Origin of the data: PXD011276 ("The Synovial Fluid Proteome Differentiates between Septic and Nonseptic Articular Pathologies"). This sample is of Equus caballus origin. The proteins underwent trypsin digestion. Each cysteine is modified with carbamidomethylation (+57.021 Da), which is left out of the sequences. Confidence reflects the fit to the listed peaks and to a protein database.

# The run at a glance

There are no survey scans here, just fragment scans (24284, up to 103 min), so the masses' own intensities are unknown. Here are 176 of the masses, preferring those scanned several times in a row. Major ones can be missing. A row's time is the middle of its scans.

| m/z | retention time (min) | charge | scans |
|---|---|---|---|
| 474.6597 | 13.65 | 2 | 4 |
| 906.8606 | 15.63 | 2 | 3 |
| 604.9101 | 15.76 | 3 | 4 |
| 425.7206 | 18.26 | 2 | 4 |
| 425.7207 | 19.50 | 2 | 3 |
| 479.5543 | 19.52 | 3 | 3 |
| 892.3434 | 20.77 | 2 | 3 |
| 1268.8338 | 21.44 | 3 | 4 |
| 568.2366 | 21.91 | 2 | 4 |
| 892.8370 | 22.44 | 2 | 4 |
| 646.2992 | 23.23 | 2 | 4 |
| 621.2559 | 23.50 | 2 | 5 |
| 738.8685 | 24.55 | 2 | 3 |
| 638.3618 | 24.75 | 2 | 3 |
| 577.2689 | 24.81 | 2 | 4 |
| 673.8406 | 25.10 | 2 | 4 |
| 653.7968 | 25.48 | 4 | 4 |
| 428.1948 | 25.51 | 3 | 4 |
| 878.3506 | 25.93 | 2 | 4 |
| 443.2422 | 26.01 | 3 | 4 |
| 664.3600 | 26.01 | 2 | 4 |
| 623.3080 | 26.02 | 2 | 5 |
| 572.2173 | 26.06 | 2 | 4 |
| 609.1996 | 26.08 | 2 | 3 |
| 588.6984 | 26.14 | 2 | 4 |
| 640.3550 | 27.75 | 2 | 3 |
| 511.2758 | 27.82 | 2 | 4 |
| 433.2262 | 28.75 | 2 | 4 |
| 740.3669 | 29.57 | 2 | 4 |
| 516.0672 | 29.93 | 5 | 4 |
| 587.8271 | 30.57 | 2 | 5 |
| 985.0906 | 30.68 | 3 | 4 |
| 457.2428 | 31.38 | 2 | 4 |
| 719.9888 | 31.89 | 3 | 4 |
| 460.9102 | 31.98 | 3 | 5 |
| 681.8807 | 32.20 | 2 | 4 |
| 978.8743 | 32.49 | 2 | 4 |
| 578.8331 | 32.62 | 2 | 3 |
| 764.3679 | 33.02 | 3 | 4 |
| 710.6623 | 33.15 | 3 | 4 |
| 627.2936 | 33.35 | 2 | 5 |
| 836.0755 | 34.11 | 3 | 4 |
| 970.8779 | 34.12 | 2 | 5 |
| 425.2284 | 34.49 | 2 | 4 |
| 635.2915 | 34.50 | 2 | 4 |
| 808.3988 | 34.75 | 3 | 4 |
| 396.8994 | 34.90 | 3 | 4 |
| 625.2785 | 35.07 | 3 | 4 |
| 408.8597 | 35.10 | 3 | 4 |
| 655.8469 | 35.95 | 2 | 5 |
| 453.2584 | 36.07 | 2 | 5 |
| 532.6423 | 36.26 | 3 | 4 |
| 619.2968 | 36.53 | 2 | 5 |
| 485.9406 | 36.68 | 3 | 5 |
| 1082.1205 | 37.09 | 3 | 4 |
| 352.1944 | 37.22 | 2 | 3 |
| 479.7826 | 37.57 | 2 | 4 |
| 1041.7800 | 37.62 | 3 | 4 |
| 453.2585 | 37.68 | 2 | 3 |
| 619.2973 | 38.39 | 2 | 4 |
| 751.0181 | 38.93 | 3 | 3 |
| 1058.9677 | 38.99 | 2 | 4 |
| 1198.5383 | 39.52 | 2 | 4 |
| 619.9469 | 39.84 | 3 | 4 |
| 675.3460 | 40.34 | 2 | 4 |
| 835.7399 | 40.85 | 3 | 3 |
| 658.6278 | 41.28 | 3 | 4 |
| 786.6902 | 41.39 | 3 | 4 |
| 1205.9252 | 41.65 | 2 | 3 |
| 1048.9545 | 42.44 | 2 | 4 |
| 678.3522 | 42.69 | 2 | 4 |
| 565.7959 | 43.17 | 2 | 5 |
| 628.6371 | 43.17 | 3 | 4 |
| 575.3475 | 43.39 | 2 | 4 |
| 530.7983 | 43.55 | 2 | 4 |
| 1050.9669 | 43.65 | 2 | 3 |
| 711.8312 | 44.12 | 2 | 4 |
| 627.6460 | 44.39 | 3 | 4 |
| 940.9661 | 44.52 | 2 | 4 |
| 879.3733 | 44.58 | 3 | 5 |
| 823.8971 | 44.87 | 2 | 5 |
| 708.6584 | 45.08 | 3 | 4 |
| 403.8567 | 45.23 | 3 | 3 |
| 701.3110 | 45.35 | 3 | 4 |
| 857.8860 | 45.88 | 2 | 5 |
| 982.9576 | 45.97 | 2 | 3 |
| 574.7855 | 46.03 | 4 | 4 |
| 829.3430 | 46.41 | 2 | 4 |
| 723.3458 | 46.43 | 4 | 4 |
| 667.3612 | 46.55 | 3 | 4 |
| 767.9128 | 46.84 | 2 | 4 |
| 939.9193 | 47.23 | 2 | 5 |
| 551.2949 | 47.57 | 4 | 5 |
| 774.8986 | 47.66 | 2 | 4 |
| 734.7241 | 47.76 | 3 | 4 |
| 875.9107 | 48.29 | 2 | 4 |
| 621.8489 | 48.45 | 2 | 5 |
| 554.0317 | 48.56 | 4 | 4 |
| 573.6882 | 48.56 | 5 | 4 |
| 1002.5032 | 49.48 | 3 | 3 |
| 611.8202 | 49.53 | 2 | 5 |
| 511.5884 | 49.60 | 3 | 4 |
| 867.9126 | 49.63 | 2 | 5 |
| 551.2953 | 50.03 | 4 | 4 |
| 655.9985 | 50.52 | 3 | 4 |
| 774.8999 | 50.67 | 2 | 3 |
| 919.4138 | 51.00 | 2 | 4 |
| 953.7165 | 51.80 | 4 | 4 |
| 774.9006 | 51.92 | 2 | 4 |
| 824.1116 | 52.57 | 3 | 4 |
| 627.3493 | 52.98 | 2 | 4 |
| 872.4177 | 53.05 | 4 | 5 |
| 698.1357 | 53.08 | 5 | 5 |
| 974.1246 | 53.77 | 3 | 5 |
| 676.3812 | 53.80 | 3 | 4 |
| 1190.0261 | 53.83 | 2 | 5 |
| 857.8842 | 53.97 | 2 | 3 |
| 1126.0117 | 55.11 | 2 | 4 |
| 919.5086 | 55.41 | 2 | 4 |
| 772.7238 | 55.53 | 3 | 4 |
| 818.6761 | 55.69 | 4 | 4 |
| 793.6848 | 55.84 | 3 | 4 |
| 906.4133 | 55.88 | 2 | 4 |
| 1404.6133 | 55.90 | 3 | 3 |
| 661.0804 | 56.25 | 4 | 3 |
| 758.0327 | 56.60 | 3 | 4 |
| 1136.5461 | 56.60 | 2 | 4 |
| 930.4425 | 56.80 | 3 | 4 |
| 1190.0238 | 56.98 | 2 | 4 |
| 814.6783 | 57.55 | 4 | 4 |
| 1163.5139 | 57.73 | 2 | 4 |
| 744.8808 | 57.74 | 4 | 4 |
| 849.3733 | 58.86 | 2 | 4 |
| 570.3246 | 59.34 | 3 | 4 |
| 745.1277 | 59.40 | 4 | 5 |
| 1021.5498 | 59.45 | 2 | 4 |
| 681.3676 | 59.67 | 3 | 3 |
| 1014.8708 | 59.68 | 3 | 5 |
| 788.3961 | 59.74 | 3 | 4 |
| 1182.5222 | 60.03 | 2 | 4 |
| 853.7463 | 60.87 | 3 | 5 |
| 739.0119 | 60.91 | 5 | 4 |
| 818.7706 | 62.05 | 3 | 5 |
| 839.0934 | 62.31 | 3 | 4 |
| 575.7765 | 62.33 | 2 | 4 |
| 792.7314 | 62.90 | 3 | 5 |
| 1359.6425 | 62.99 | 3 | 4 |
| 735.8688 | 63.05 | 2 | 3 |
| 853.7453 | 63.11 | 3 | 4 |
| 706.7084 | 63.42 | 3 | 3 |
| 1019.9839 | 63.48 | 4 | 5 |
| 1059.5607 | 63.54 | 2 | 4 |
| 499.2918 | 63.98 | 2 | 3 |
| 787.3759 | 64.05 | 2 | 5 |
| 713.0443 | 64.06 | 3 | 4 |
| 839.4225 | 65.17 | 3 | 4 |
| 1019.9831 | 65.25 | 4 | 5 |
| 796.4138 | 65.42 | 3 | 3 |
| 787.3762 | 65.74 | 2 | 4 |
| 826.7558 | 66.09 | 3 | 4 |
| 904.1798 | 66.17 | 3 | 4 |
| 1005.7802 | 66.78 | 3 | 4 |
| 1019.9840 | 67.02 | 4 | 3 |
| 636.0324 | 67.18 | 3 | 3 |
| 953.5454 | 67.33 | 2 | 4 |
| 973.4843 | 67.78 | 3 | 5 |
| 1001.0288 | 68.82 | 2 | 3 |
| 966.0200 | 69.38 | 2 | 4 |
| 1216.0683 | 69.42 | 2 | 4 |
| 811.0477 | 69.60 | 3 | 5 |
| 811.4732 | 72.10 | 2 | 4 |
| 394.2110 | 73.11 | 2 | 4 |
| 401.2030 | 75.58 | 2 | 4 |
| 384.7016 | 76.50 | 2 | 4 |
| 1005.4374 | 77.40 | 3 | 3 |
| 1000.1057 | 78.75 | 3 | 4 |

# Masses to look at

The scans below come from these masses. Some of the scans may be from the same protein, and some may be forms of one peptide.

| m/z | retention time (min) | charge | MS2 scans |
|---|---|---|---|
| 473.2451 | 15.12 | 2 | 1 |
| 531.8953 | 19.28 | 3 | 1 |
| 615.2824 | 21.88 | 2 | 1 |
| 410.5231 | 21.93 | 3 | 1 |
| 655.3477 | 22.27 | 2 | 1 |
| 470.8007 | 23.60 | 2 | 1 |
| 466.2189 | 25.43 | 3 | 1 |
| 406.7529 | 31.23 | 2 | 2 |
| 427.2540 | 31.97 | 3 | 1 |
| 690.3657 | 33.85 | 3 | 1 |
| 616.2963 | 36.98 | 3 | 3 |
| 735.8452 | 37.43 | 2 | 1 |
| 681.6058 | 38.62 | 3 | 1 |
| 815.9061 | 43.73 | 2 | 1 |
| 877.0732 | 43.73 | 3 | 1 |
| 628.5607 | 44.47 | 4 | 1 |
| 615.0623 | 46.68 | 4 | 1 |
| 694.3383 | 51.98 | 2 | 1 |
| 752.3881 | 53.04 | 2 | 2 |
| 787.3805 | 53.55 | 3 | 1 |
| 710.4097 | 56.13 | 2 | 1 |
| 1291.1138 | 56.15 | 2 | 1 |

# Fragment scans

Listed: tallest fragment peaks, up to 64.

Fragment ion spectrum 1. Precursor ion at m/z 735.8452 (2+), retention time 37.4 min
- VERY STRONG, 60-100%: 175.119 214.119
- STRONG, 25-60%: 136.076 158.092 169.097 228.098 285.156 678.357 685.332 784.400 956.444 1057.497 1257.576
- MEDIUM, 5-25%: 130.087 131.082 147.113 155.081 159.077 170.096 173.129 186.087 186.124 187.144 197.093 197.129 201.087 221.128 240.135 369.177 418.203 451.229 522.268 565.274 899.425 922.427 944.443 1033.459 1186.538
Proposed sequence: VNAETGDVYAFER
Probability: 0.99
From: Cadherin-5 (CDH5, F7AWA5)
Marked peaks: 214.119 = b2; 175.119 = y1; 1057.497 = y9; 136.076 = imm Y; 784.400 = y6; 285.156 = b3; 956.444 = y8; 158.092 = y1-NH3; 685.332 = y5; 1257.576 = y11; 522.268 = y4; 186.087 = internal-NA; 197.093 = b2-NH3; 201.087 = internal-AE; 1186.538 = y10; 159.077 = internal-TG; 131.082 = internal-TG-CO; 451.229 = y3; 899.425 = y7; 186.124 = a2

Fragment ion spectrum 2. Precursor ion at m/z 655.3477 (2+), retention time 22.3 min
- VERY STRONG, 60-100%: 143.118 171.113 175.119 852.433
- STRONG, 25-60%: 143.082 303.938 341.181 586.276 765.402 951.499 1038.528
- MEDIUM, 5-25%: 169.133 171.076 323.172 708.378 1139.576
Proposed sequence: AVTSVSGPGEHLR
Probability: 0.99
From: Thrombospondin 3 (THBS3, F6S9T1)
Marked peaks: 852.433 = y8; 143.118 = a2; 175.119 = y1; 171.113 = b2; 765.402 = y7; 341.181 = b4-H2O; 1038.528 = y10; 951.499 = y9; 708.378 = y6; 1139.576 = y11

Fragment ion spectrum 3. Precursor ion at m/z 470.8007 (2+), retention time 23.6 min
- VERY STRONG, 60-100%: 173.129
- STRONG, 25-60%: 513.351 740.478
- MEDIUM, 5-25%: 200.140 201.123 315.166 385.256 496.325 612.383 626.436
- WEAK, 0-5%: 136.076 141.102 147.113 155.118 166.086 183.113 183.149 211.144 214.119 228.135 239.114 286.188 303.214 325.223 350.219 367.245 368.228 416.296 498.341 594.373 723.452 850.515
Proposed sequence: TVNIPLRK
Probability: 0.99
From: Adiponectin A (C1QB, F7BUV8)
Marked peaks: 173.129 = a2; 513.351 = y4; 740.478 = y6; 201.123 = b2; 200.140 = internal-NI-CO; 315.166 = b3; 496.325 = y4-NH3; 626.436 = y5; 723.452 = y6-NH3; 214.119 = internal-VN; 367.245 = internal-PLR; 183.113 = b2-H2O; 228.135 = internal-NI; 286.188 = y2-NH3; 211.144 = internal-IP; 183.149 = internal-IP-CO; 303.214 = y2; 416.296 = y3; 147.113 = y1

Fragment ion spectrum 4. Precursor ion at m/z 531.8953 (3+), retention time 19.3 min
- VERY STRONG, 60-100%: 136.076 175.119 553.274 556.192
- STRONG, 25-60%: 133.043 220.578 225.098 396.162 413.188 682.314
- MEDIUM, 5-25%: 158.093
Proposed sequence: HSGNCIDQEGSAYR
Probability: 0.90
From: Paneth cell-specific alpha-defensin 3 (DEFA3, C8BNF6)
Marked peaks: 175.119 = y1; 553.274 = y5; 556.192 = b5; 136.076 = imm Y; 396.162 = b4; 225.098 = b2; 682.314 = y6; 133.043 = imm C(cam); 158.093 = y1-NH3

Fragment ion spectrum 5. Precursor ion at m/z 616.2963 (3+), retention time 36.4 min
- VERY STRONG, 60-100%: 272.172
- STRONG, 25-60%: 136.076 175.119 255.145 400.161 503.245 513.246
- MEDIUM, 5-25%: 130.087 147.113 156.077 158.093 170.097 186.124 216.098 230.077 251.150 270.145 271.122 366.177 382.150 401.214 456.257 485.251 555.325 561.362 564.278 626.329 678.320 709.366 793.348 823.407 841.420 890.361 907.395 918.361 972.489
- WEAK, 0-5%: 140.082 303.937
Proposed sequence: FDHLITNVNDNYQ[+0.9840]PR
Probability: 0.99
From: Adiponectin A (C1QB, F7BUV8)
Marked peaks: 272.172 = y2; 400.161 = b3; 136.076 = imm Y; 175.119 = y1; 255.145 = y2-NH3; 513.246 = b4; 678.320 = y5; 564.278 = y4; 907.395 = y7; 793.348 = y6; 626.329 = b5; 401.214 = y3; 890.361 = y7-NH3; 251.150 = internal-HL; 485.251 = a4; 216.098 = internal-TN; 230.077 = internal-ND; 366.177 = internal-DHL; 382.150 = b3-H2O; 158.093 = y1-NH3; 823.407 = b7-H2O; 841.420 = b7; 709.366 = b6-H2O

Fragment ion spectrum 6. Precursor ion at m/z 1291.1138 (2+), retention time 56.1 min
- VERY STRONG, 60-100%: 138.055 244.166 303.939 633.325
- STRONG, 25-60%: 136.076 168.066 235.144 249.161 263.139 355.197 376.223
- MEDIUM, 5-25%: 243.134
Proposed sequence: VYIEVLDENDNAPEFAQPYEPK picked at isotope +1
Probability: 0.60
From: Cadherin-5 (CDH5, F7AWA5), if the peptide is right
Marked peaks: 633.325 = y5; 244.166 = y2; 263.139 = b2; 136.076 = imm Y; 355.197 = y3-H2O; 235.144 = a2; 376.223 = b3; 243.134 = internal-IE

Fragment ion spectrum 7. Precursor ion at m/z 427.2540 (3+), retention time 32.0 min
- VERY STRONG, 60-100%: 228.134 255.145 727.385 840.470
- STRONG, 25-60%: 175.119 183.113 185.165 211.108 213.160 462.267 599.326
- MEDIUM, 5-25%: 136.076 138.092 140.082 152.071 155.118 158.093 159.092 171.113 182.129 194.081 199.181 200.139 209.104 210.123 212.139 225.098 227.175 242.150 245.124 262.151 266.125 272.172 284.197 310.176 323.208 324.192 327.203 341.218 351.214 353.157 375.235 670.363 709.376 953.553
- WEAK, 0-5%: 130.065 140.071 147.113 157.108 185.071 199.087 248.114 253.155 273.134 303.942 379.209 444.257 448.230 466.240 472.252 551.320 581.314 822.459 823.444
Proposed sequence: VQVLLGAHSLSR
Probability: 0.99
From: Complement factor D (A0A3Q2LBP6)
Marked peaks: 727.385 = y7; 840.470 = y8; 228.134 = b2; 185.165 = internal-VL-CO; 462.267 = y4; 175.119 = y1; 599.326 = y5; 213.160 = internal-VL; 211.108 = b2-NH3; 200.139 = a2; 199.181 = internal-LL-CO; 953.553 = y9; 670.363 = y6; 158.093 = y1-NH3; 375.235 = y3; 266.125 = internal-GAH; 210.123 = b2-H2O; 284.197 = internal-LLG; 262.151 = y2; 171.113 = internal-LG; 245.124 = y2-NH3; 227.175 = internal-LL; 225.098 = internal-HS; 341.218 = internal-QVL; 310.176 = b3-NH3; 242.150 = internal-LGA; 209.104 = internal-AH; 709.376 = y7-H2O; 353.157 = internal-GAHS; 327.203 = b3; 444.257 = y4-H2O; 157.108 = y1-H2O; 823.444 = y8-NH3; 379.209 = internal-LGAH; 581.314 = y5-H2O; 822.459 = y8-H2O

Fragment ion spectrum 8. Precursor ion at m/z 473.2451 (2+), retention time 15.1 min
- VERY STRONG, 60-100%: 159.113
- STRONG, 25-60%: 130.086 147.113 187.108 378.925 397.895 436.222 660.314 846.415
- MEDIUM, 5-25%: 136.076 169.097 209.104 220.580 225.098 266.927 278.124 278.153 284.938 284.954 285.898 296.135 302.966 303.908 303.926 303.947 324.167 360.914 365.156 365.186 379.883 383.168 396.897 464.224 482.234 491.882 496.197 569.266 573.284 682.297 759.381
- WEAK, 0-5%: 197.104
Proposed sequence: VSVSHASMK
Probability: 0.99
From: Coagulation factor IX (F9, F6RFT9)
Marked peaks: 159.113 = a2; 660.314 = y6; 187.108 = b2; 846.415 = y8; 130.086 = y1-NH3; 436.222 = y4; 147.113 = y1; 225.098 = internal-SH; 296.135 = internal-SHA; 573.284 = y5; 759.381 = y7; 365.186 = y3; 209.104 = internal-HA; 169.097 = b2-H2O; 383.168 = internal-SHAS; 324.167 = internal-VSH; 278.124 = internal-SHA-H2O; 278.153 = y2; 197.104 = internal-SH-CO

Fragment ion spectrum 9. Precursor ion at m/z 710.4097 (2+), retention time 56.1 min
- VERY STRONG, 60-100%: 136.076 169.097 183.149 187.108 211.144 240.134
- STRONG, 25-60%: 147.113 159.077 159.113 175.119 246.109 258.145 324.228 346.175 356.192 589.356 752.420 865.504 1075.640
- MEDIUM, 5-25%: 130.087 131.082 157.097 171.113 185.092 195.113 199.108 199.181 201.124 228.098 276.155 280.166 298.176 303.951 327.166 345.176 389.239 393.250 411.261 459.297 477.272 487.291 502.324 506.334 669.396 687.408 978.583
Proposed sequence: VSASPLLYSLIEK
Probability: 0.99
From: Transferrin receptor protein 1 (TFRC, Q2V905)
Marked peaks: 169.097 = b2-H2O; 240.134 = b3-H2O; 183.149 = internal-PL-CO; 187.108 = b2; 211.144 = internal-PL; 136.076 = imm Y; 159.113 = a2; 159.077 = internal-SA; 258.145 = b3; 752.420 = y6; 1075.640 = y9; 324.228 = internal-PLL; 865.504 = y7; 147.113 = y1; 246.109 = internal-SAS; 589.356 = y5; 131.082 = internal-SA-CO; 276.155 = y2; 130.087 = y1-NH3; 298.176 = internal-SPL; 389.239 = y3; 228.098 = internal-SAS-H2O; 157.097 = internal-SP-CO; 201.124 = internal-SL; 687.408 = internal-PLLYSL; 327.166 = b4-H2O; 477.272 = internal-LLYS; 280.166 = internal-SPL-H2O; 185.092 = internal-SP; 487.291 = internal-PLLY; 978.583 = y8; 345.176 = b4; 411.261 = internal-SPLL; 502.324 = y4

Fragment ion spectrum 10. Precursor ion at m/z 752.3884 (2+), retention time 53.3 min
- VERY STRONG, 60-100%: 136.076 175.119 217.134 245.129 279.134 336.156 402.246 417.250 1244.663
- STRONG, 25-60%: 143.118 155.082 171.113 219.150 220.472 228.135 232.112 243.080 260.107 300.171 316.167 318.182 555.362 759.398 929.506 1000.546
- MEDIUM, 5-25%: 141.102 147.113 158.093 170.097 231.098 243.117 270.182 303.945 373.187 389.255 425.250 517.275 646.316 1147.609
Proposed sequence: no confident match

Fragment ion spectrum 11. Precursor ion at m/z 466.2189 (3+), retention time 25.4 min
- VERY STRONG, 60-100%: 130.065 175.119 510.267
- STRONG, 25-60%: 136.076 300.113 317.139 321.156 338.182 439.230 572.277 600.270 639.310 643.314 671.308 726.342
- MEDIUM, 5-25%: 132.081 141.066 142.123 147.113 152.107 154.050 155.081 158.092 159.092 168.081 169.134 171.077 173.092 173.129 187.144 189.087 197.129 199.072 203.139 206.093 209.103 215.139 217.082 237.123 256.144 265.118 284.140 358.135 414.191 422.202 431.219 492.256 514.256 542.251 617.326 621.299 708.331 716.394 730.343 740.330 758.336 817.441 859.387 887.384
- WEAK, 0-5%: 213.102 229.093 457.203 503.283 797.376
Proposed sequence: CRPWASEATYR
Probability: 0.99
From: Coagulation factor XII (F12, F7DGR1)
Marked peaks: 510.267 = y4; 175.119 = y1; 136.076 = imm Y; 317.139 = b2; 300.113 = b2-NH3; 439.230 = y3; 643.314 = a5; 726.342 = y6; 600.270 = b4; 572.277 = a4; 639.310 = y5; 671.308 = b5; 321.156 = y2-NH3; 338.182 = y2; 237.123 = internal-TY-CO; 189.087 = internal-SE-CO; 217.082 = internal-SE; 158.092 = y1-NH3; 159.092 = imm W; 284.140 = internal-PW; 740.330 = b6-H2O; 621.299 = y5-H2O; 256.144 = internal-PW-CO; 492.256 = y4-H2O; 199.072 = internal-SE-H2O; 422.202 = y3-NH3; 758.336 = b6; 173.092 = internal-AT; 887.384 = b7; 708.331 = y6-H2O; 730.343 = a6; 414.191 = b3; 155.081 = internal-AT-H2O; 265.118 = internal-TY; 859.387 = a7; 797.376 = y7

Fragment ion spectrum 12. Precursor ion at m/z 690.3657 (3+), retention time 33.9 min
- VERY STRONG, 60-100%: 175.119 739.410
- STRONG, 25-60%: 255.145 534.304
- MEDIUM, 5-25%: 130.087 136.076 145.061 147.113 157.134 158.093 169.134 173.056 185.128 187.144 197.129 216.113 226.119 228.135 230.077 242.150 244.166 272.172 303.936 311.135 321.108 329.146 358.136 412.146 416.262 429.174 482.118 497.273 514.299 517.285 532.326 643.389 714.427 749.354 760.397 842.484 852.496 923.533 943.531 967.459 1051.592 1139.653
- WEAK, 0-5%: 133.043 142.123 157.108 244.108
Proposed sequence: DGNGQITDKPVTQAQVQIR picked at isotope +1
Probability: 0.85
From: Desmoglein 2 (DSG2, A0A3Q2ICB7)
Marked peaks: 175.119 = y1; 1139.653 = y10; 714.427 = y6; 145.061 = a2; 158.093 = y1-NH3; 173.056 = b2; 643.389 = y5; 842.484 = y7; 943.531 = y8; 416.262 = y3; 497.273 = internal-PVTQA; 157.108 = y1-H2O

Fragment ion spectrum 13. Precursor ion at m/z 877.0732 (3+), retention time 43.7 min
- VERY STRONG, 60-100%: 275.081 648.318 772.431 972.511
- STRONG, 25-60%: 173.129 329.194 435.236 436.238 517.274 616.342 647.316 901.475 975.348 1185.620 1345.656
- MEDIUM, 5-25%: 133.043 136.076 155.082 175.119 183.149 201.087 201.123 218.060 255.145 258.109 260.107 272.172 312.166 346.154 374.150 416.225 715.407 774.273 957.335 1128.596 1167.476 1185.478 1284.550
Proposed sequence: [-17.0265]-QDSCKGDSGGPLVCGGVAEGVVTSGPR
Probability: 0.99
From: Complement factor D (A0A3Q2LBP6)
Marked peaks: 772.431 = y8; 972.511 = y10; 275.081 = internal-CGG; 616.342 = y6; 901.475 = y9; 517.274 = y5; 1345.656 = y14; 329.194 = y3; 975.348 = b10; 1185.620 = y13; 173.129 = internal-VT-CO; 218.060 = internal-CG; 346.154 = internal-CKG; 133.043 = imm C(cam); 175.119 = y1; 1185.478 = b12; 774.273 = b7; 272.172 = y2; 255.145 = y2-NH3; 1284.550 = b13; 1128.596 = y12; 957.335 = b10-H2O; 416.225 = y4; 201.087 = internal-AE; 374.150 = internal-VCGG; 258.109 = internal-AEG; 155.082 = internal-GP; 201.123 = internal-VT; 312.166 = y3-NH3; 715.407 = y7; 1167.476 = b12-H2O; 260.107 = internal-VC

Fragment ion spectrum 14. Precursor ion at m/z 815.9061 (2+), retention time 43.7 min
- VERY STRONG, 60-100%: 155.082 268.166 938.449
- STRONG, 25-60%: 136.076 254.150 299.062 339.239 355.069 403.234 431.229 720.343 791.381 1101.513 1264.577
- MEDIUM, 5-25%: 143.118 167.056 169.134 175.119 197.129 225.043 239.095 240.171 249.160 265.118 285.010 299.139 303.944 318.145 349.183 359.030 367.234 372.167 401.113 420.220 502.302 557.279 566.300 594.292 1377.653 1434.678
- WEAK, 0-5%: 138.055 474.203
Proposed sequence: VPGLYYFAYHASSR
Probability: 0.99
From: Adiponectin A (C1QB, F7BUV8)
Marked peaks: 155.082 = internal-PG; 268.166 = internal-PGL; 938.449 = y8; 1101.513 = y9; 136.076 = imm Y; 1264.577 = y10; 791.381 = y7; 254.150 = b3; 339.239 = a4; 720.343 = y6; 431.229 = internal-PGLY; 557.279 = y5; 175.119 = y1; 420.220 = y4; 169.134 = a2; 197.129 = b2; 1434.678 = y12; 349.183 = y3; 594.292 = internal-PGLYY; 367.234 = b4; 1377.653 = y11; 372.167 = internal-AYH; 474.203 = internal-YYF

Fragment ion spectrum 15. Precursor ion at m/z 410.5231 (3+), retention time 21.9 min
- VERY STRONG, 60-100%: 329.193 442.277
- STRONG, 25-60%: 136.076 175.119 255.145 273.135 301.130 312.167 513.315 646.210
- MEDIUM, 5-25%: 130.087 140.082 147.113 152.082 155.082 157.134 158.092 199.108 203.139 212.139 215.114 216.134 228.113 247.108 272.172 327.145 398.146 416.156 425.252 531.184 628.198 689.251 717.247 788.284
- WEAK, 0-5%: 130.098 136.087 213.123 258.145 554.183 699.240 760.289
Proposed sequence: HYDDDAAIGPR
Probability: 0.75
Marked peaks: 329.193 = y3; 442.277 = y4; 175.119 = y1; 646.210 = b5; 301.130 = b2; 136.076 = imm Y; 312.167 = y3-NH3; 273.135 = a2; 255.145 = y2-NH3; 513.315 = y5; 717.247 = b6; 272.172 = y2; 531.184 = b4; 398.146 = b3-H2O; 158.092 = y1-NH3; 155.082 = internal-GP; 689.251 = a6; 425.252 = y4-NH3; 788.284 = b7; 416.156 = b3; 628.198 = b5-H2O; 699.240 = b6-H2O; 760.289 = a7

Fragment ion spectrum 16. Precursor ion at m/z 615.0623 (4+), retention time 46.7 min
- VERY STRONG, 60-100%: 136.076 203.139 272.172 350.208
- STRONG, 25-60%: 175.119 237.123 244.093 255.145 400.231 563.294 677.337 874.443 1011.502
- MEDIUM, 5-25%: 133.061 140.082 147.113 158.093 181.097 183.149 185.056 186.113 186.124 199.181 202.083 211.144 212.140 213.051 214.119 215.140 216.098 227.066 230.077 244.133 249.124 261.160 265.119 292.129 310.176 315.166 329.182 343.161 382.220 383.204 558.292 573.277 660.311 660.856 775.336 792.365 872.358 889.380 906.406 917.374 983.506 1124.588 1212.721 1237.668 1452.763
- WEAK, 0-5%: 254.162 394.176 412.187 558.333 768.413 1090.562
Proposed sequence: DQVIRFDHLITNVNDNYQPR
Probability: 0.99
From: Adiponectin A (C1QB, F7BUV8)
Marked peaks: 272.172 = y2; 136.076 = imm Y; 175.119 = y1; 563.294 = y4; 1011.502 = b8; 874.443 = b7; 400.231 = y3; 244.093 = b2; 677.337 = y5; 255.145 = y2-NH3; 792.365 = y6; 1124.588 = b9; 906.406 = y7; 383.204 = y3-NH3; 230.077 = internal-ND; 889.380 = y7-NH3; 158.093 = y1-NH3; 343.161 = b3; 216.098 = a2; 660.311 = y5-NH3; 775.336 = y6-NH3; 329.182 = internal-ITN; 227.066 = b2-NH3; 660.856 = b11-H2O^2; 983.506 = a8; 315.166 = a3; 382.220 = y3-H2O; 202.083 = internal-ND-CO; 186.124 = internal-NV-CO; 214.119 = internal-NV; 215.140 = internal-IT; 1452.763 = b12; 1237.668 = b10; 292.129 = internal-YQ; 254.162 = y2-H2O

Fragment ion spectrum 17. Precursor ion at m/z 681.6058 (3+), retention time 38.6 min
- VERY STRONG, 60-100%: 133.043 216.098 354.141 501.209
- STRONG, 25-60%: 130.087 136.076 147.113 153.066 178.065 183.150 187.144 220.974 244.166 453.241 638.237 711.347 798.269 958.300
Proposed sequence: DTHFPICTLCCGCCNK
Probability: 0.90
From: Hepcidin antimicrobial peptide (A0A3Q2H0R5)
Marked peaks: 133.043 = imm C(cam); 501.209 = b4; 354.141 = b3; 958.300 = y7; 798.269 = y6; 638.237 = y5; 711.347 = b6; 130.087 = y1-NH3; 147.113 = y1

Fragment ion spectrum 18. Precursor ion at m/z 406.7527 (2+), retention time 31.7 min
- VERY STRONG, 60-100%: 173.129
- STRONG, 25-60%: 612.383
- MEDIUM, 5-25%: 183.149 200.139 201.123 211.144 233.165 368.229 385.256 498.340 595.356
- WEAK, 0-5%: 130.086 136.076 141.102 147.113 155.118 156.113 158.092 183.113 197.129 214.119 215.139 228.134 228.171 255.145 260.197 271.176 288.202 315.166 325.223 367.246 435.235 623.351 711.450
Compared with scan 3, this peptide measures about 128.10 Da lighter. The peaks in common include that scan's b2 and b3. Shifted by that mass: scan 3's y3 to 288.202 (y2 here), y4 to 385.256 (y3 here), y5 to 498.340 (y4 here), y6 to 612.383 (y5 here).
Proposed sequence: TVNIPLR
Probability: 0.99
From: Adiponectin A (C1QB, F7BUV8)
Marked peaks: 173.129 = a2; 612.383 = y5; 385.256 = y3; 368.229 = y3-NH3; 201.123 = b2; 200.139 = internal-NI-CO; 498.340 = y4; 183.149 = internal-IP-CO; 211.144 = internal-IP; 595.356 = y5-NH3; 315.166 = b3; 214.119 = internal-VN; 158.092 = y1-NH3; 271.176 = y2-NH3; 183.113 = b2-H2O; 228.134 = internal-NI; 711.450 = y6; 288.202 = y2; 367.246 = y3-H2O

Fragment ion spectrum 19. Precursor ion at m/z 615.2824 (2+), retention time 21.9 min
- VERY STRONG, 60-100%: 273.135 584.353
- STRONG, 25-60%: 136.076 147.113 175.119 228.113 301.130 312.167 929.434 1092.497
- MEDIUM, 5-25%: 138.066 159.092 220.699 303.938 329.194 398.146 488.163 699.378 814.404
Proposed sequence: HYDDDAAIGPR
Probability: 0.75
Marked peaks: 273.135 = a2; 584.353 = y6; 1092.497 = y10; 301.130 = b2; 929.434 = y9; 175.119 = y1; 312.167 = y3-NH3; 136.076 = imm Y; 699.378 = y7; 814.404 = y8; 398.146 = b3-H2O; 329.194 = y3

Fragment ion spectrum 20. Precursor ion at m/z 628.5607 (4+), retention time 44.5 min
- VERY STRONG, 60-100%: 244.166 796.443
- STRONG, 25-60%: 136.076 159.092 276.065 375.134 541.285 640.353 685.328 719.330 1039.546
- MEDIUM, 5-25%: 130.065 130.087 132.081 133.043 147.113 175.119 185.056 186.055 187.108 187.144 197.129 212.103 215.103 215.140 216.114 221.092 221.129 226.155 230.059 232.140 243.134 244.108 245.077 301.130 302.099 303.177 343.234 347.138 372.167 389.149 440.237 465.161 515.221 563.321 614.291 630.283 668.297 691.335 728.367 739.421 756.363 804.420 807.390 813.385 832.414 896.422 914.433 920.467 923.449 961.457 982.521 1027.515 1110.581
Proposed sequence: QDRDVAAGTLCDVAGWGVVTHAGR
Probability: 0.99
From: Complement factor D (A0A3Q2LBP6)
Marked peaks: 796.443 = y8; 541.285 = y5; 640.353 = y6; 159.092 = imm W; 276.065 = internal-CD; 685.328 = b6; 1039.546 = y10; 375.134 = internal-CDV; 133.043 = imm C(cam); 440.237 = y4; 1110.581 = y11; 303.177 = y3; 896.422 = b9-H2O; 187.108 = internal-DV-CO; 756.363 = b7; 813.385 = b8; 244.108 = internal-GW; 914.433 = b9; 175.119 = y1; 614.291 = b5; 739.421 = y7; 515.221 = b4; 215.103 = internal-DV; 232.140 = y2; 982.521 = y9; 215.140 = internal-TL; 389.149 = internal-LCD; 668.297 = b6-NH3; 187.144 = internal-TL-CO; 197.129 = internal-TL-H2O; 301.130 = internal-GWG; 372.167 = internal-AGWG; 216.114 = internal-GW-CO; 1027.515 = b10; 728.367 = a7
Looks chimeric with: RPCFSALELDEGYVPK, charge 3, m/z 627.65; its peaks: 147.113 = y1; 244.166 = y2; 343.234 = y3; 563.321 = y5; 719.330 = b6; 807.390 = y7; 832.414 = b7; 920.467 = y8; 961.457 = b8

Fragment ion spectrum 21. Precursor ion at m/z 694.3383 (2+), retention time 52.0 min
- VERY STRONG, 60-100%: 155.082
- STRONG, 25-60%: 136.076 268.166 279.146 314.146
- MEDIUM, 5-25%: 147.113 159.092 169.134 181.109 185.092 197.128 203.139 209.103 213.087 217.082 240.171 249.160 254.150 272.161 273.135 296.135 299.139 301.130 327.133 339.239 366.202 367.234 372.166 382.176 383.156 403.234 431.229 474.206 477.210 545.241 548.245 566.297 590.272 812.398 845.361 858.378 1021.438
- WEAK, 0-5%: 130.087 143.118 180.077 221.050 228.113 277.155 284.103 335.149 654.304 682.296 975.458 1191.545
Relative to scan 14, the neutral mass is about 243.14 Da lighter. Recurring here: scan 14's b2, b3 and b4. Shifted by that mass: that scan's y5 to 314.146 (y3 here), y6 to 477.210 (y4 here), y7 to 548.245 (y5 here), y9 to 858.378 (y7 here), y10 to 1021.438 (y8 here).
Proposed sequence: VPGLYYFAYHAS
Probability: 0.99
From: Adiponectin A (C1QB, F7BUV8)
Marked peaks: 268.166 = internal-PGL; 136.076 = imm Y; 314.146 = y3; 169.134 = a2; 254.150 = b3; 339.239 = a4; 431.229 = internal-PGLY; 372.166 = internal-AYH; 197.128 = b2; 477.210 = y4; 548.245 = y5; 382.176 = internal-YFA; 296.135 = y3-H2O; 858.378 = y7; 545.241 = internal-YYFA; 1021.438 = y8; 367.234 = b4; 474.206 = internal-YYF; 1191.545 = y10

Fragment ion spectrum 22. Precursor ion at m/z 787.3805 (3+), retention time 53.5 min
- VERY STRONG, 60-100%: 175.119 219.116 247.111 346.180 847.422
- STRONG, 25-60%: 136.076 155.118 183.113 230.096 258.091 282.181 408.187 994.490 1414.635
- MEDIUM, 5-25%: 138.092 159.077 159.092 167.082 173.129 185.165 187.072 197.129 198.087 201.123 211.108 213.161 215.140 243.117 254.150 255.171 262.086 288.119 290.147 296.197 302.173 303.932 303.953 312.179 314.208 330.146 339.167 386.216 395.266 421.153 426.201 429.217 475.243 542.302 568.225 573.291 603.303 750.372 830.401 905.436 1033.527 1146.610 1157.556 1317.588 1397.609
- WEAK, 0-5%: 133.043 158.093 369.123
Proposed sequence: M[+15.9949]VVLTVTGEPCYFPFQYHR
Probability: 0.99
From: Coagulation factor XII (F12, F7DGR1)
Marked peaks: 219.116 = a2; 847.422 = y6; 346.180 = b3; 175.119 = y1; 247.111 = b2; 136.076 = imm Y; 258.091 = internal-PC; 1414.635 = y10; 183.113 = b2-CH4SO; 282.181 = b3-CH4SO; 994.490 = y7; 230.096 = internal-PC-CO; 201.123 = internal-TV; 173.129 = internal-TV-CO; 421.153 = internal-PCY; 1157.556 = y8; 296.197 = internal-VLT-H2O; 159.077 = internal-TG; 288.119 = internal-TGE; 475.243 = y3; 750.372 = y5; 1317.588 = y9; 603.303 = y4; 215.140 = internal-LT; 568.225 = internal-PCYF; 314.208 = internal-VLT; 830.401 = y6-NH3; 213.161 = internal-VL; 185.165 = internal-VL-CO; 542.302 = b5-H2O; 302.173 = internal-TVT; 187.072 = internal-GE; 312.179 = y2; 197.129 = internal-LT-H2O; 1397.609 = y10-NH3; 395.266 = b4-CH4SO; 158.093 = y1-NH3; 133.043 = imm C(cam)

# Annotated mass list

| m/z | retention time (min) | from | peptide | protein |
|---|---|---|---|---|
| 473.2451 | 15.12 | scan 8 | VSVSHASMK | Coagulation factor IX (F6RFT9) |
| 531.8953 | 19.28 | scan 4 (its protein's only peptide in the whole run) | HSGNCIDQEGSAYR | DEFA3 (rests on one peptide) |
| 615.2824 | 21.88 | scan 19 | HYDDDAAIGPR (uncertain) | - |
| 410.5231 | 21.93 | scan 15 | HYDDDAAIGPR (uncertain) | - |
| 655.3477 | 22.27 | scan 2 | AVTSVSGPGEHLR | THBS3 |
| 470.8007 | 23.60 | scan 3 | TVNIPLRK | C1QB |
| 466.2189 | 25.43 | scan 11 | CRPWASEATYR | F12 |
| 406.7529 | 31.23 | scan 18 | TVNIPLR | C1QB |
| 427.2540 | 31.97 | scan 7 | VQVLLGAHSLSR | Complement factor D (A0A3Q2LBP6) |
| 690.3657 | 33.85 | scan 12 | DGNGQITDKPVTQAQVQIR picked at isotope +1 | DSG2 |
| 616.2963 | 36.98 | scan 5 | FDHLITNVNDNYQ[+0.9840]PR | C1QB |
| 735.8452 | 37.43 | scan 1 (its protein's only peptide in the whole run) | VNAETGDVYAFER | CDH5 (rests on one peptide) |
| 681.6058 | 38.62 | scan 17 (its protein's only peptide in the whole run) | DTHFPICTLCCGCCNK | Hepcidin antimicrobial peptide (A0A3Q2H0R5) (rests on one peptide) |
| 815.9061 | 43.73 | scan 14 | VPGLYYFAYHASSR | C1QB |
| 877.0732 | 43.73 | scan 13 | [-17.0265]-QDSCKGDSGGPLVCGGVAEGVVTSGPR | Complement factor D (A0A3Q2LBP6) |
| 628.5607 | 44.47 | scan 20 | QDRDVAAGTLCDVAGWGVVTHAGR | Complement factor D (A0A3Q2LBP6) |
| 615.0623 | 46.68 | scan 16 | DQVIRFDHLITNVNDNYQPR | C1QB |
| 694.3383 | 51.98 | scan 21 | VPGLYYFAYHAS | C1QB |
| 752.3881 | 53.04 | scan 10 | unlabelled | - |
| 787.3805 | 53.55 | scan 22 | M[+15.9949]VVLTVTGEPCYFPFQYHR | F12 |
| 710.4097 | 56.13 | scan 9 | VSASPLLYSLIEK | TFRC |
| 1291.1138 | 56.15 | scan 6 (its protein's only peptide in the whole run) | VYIEVLDENDNAPEFAQPYEPK picked at isotope +1 (uncertain) | CDH5, if the peptide is right (rests on one peptide) |

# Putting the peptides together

- Scans 3, 5, 14, 16, 18 and 21: 6 peptides of Adiponectin A (C1QB, F7BUV8). These scans cover residues 128-155 and 163-176 of its 252 residues.
- Scans 7, 13 and 20: 3 peptides of Complement factor D (A0A3Q2LBP6). These scans cover residues 236-247, 298-321 and 362-388 of its 419 residues.
- Scans 11 and 22: 2 peptides of Coagulation factor XII (F12, F7DGR1). These scans cover residues 37-55 and 238-248 of its 615 residues.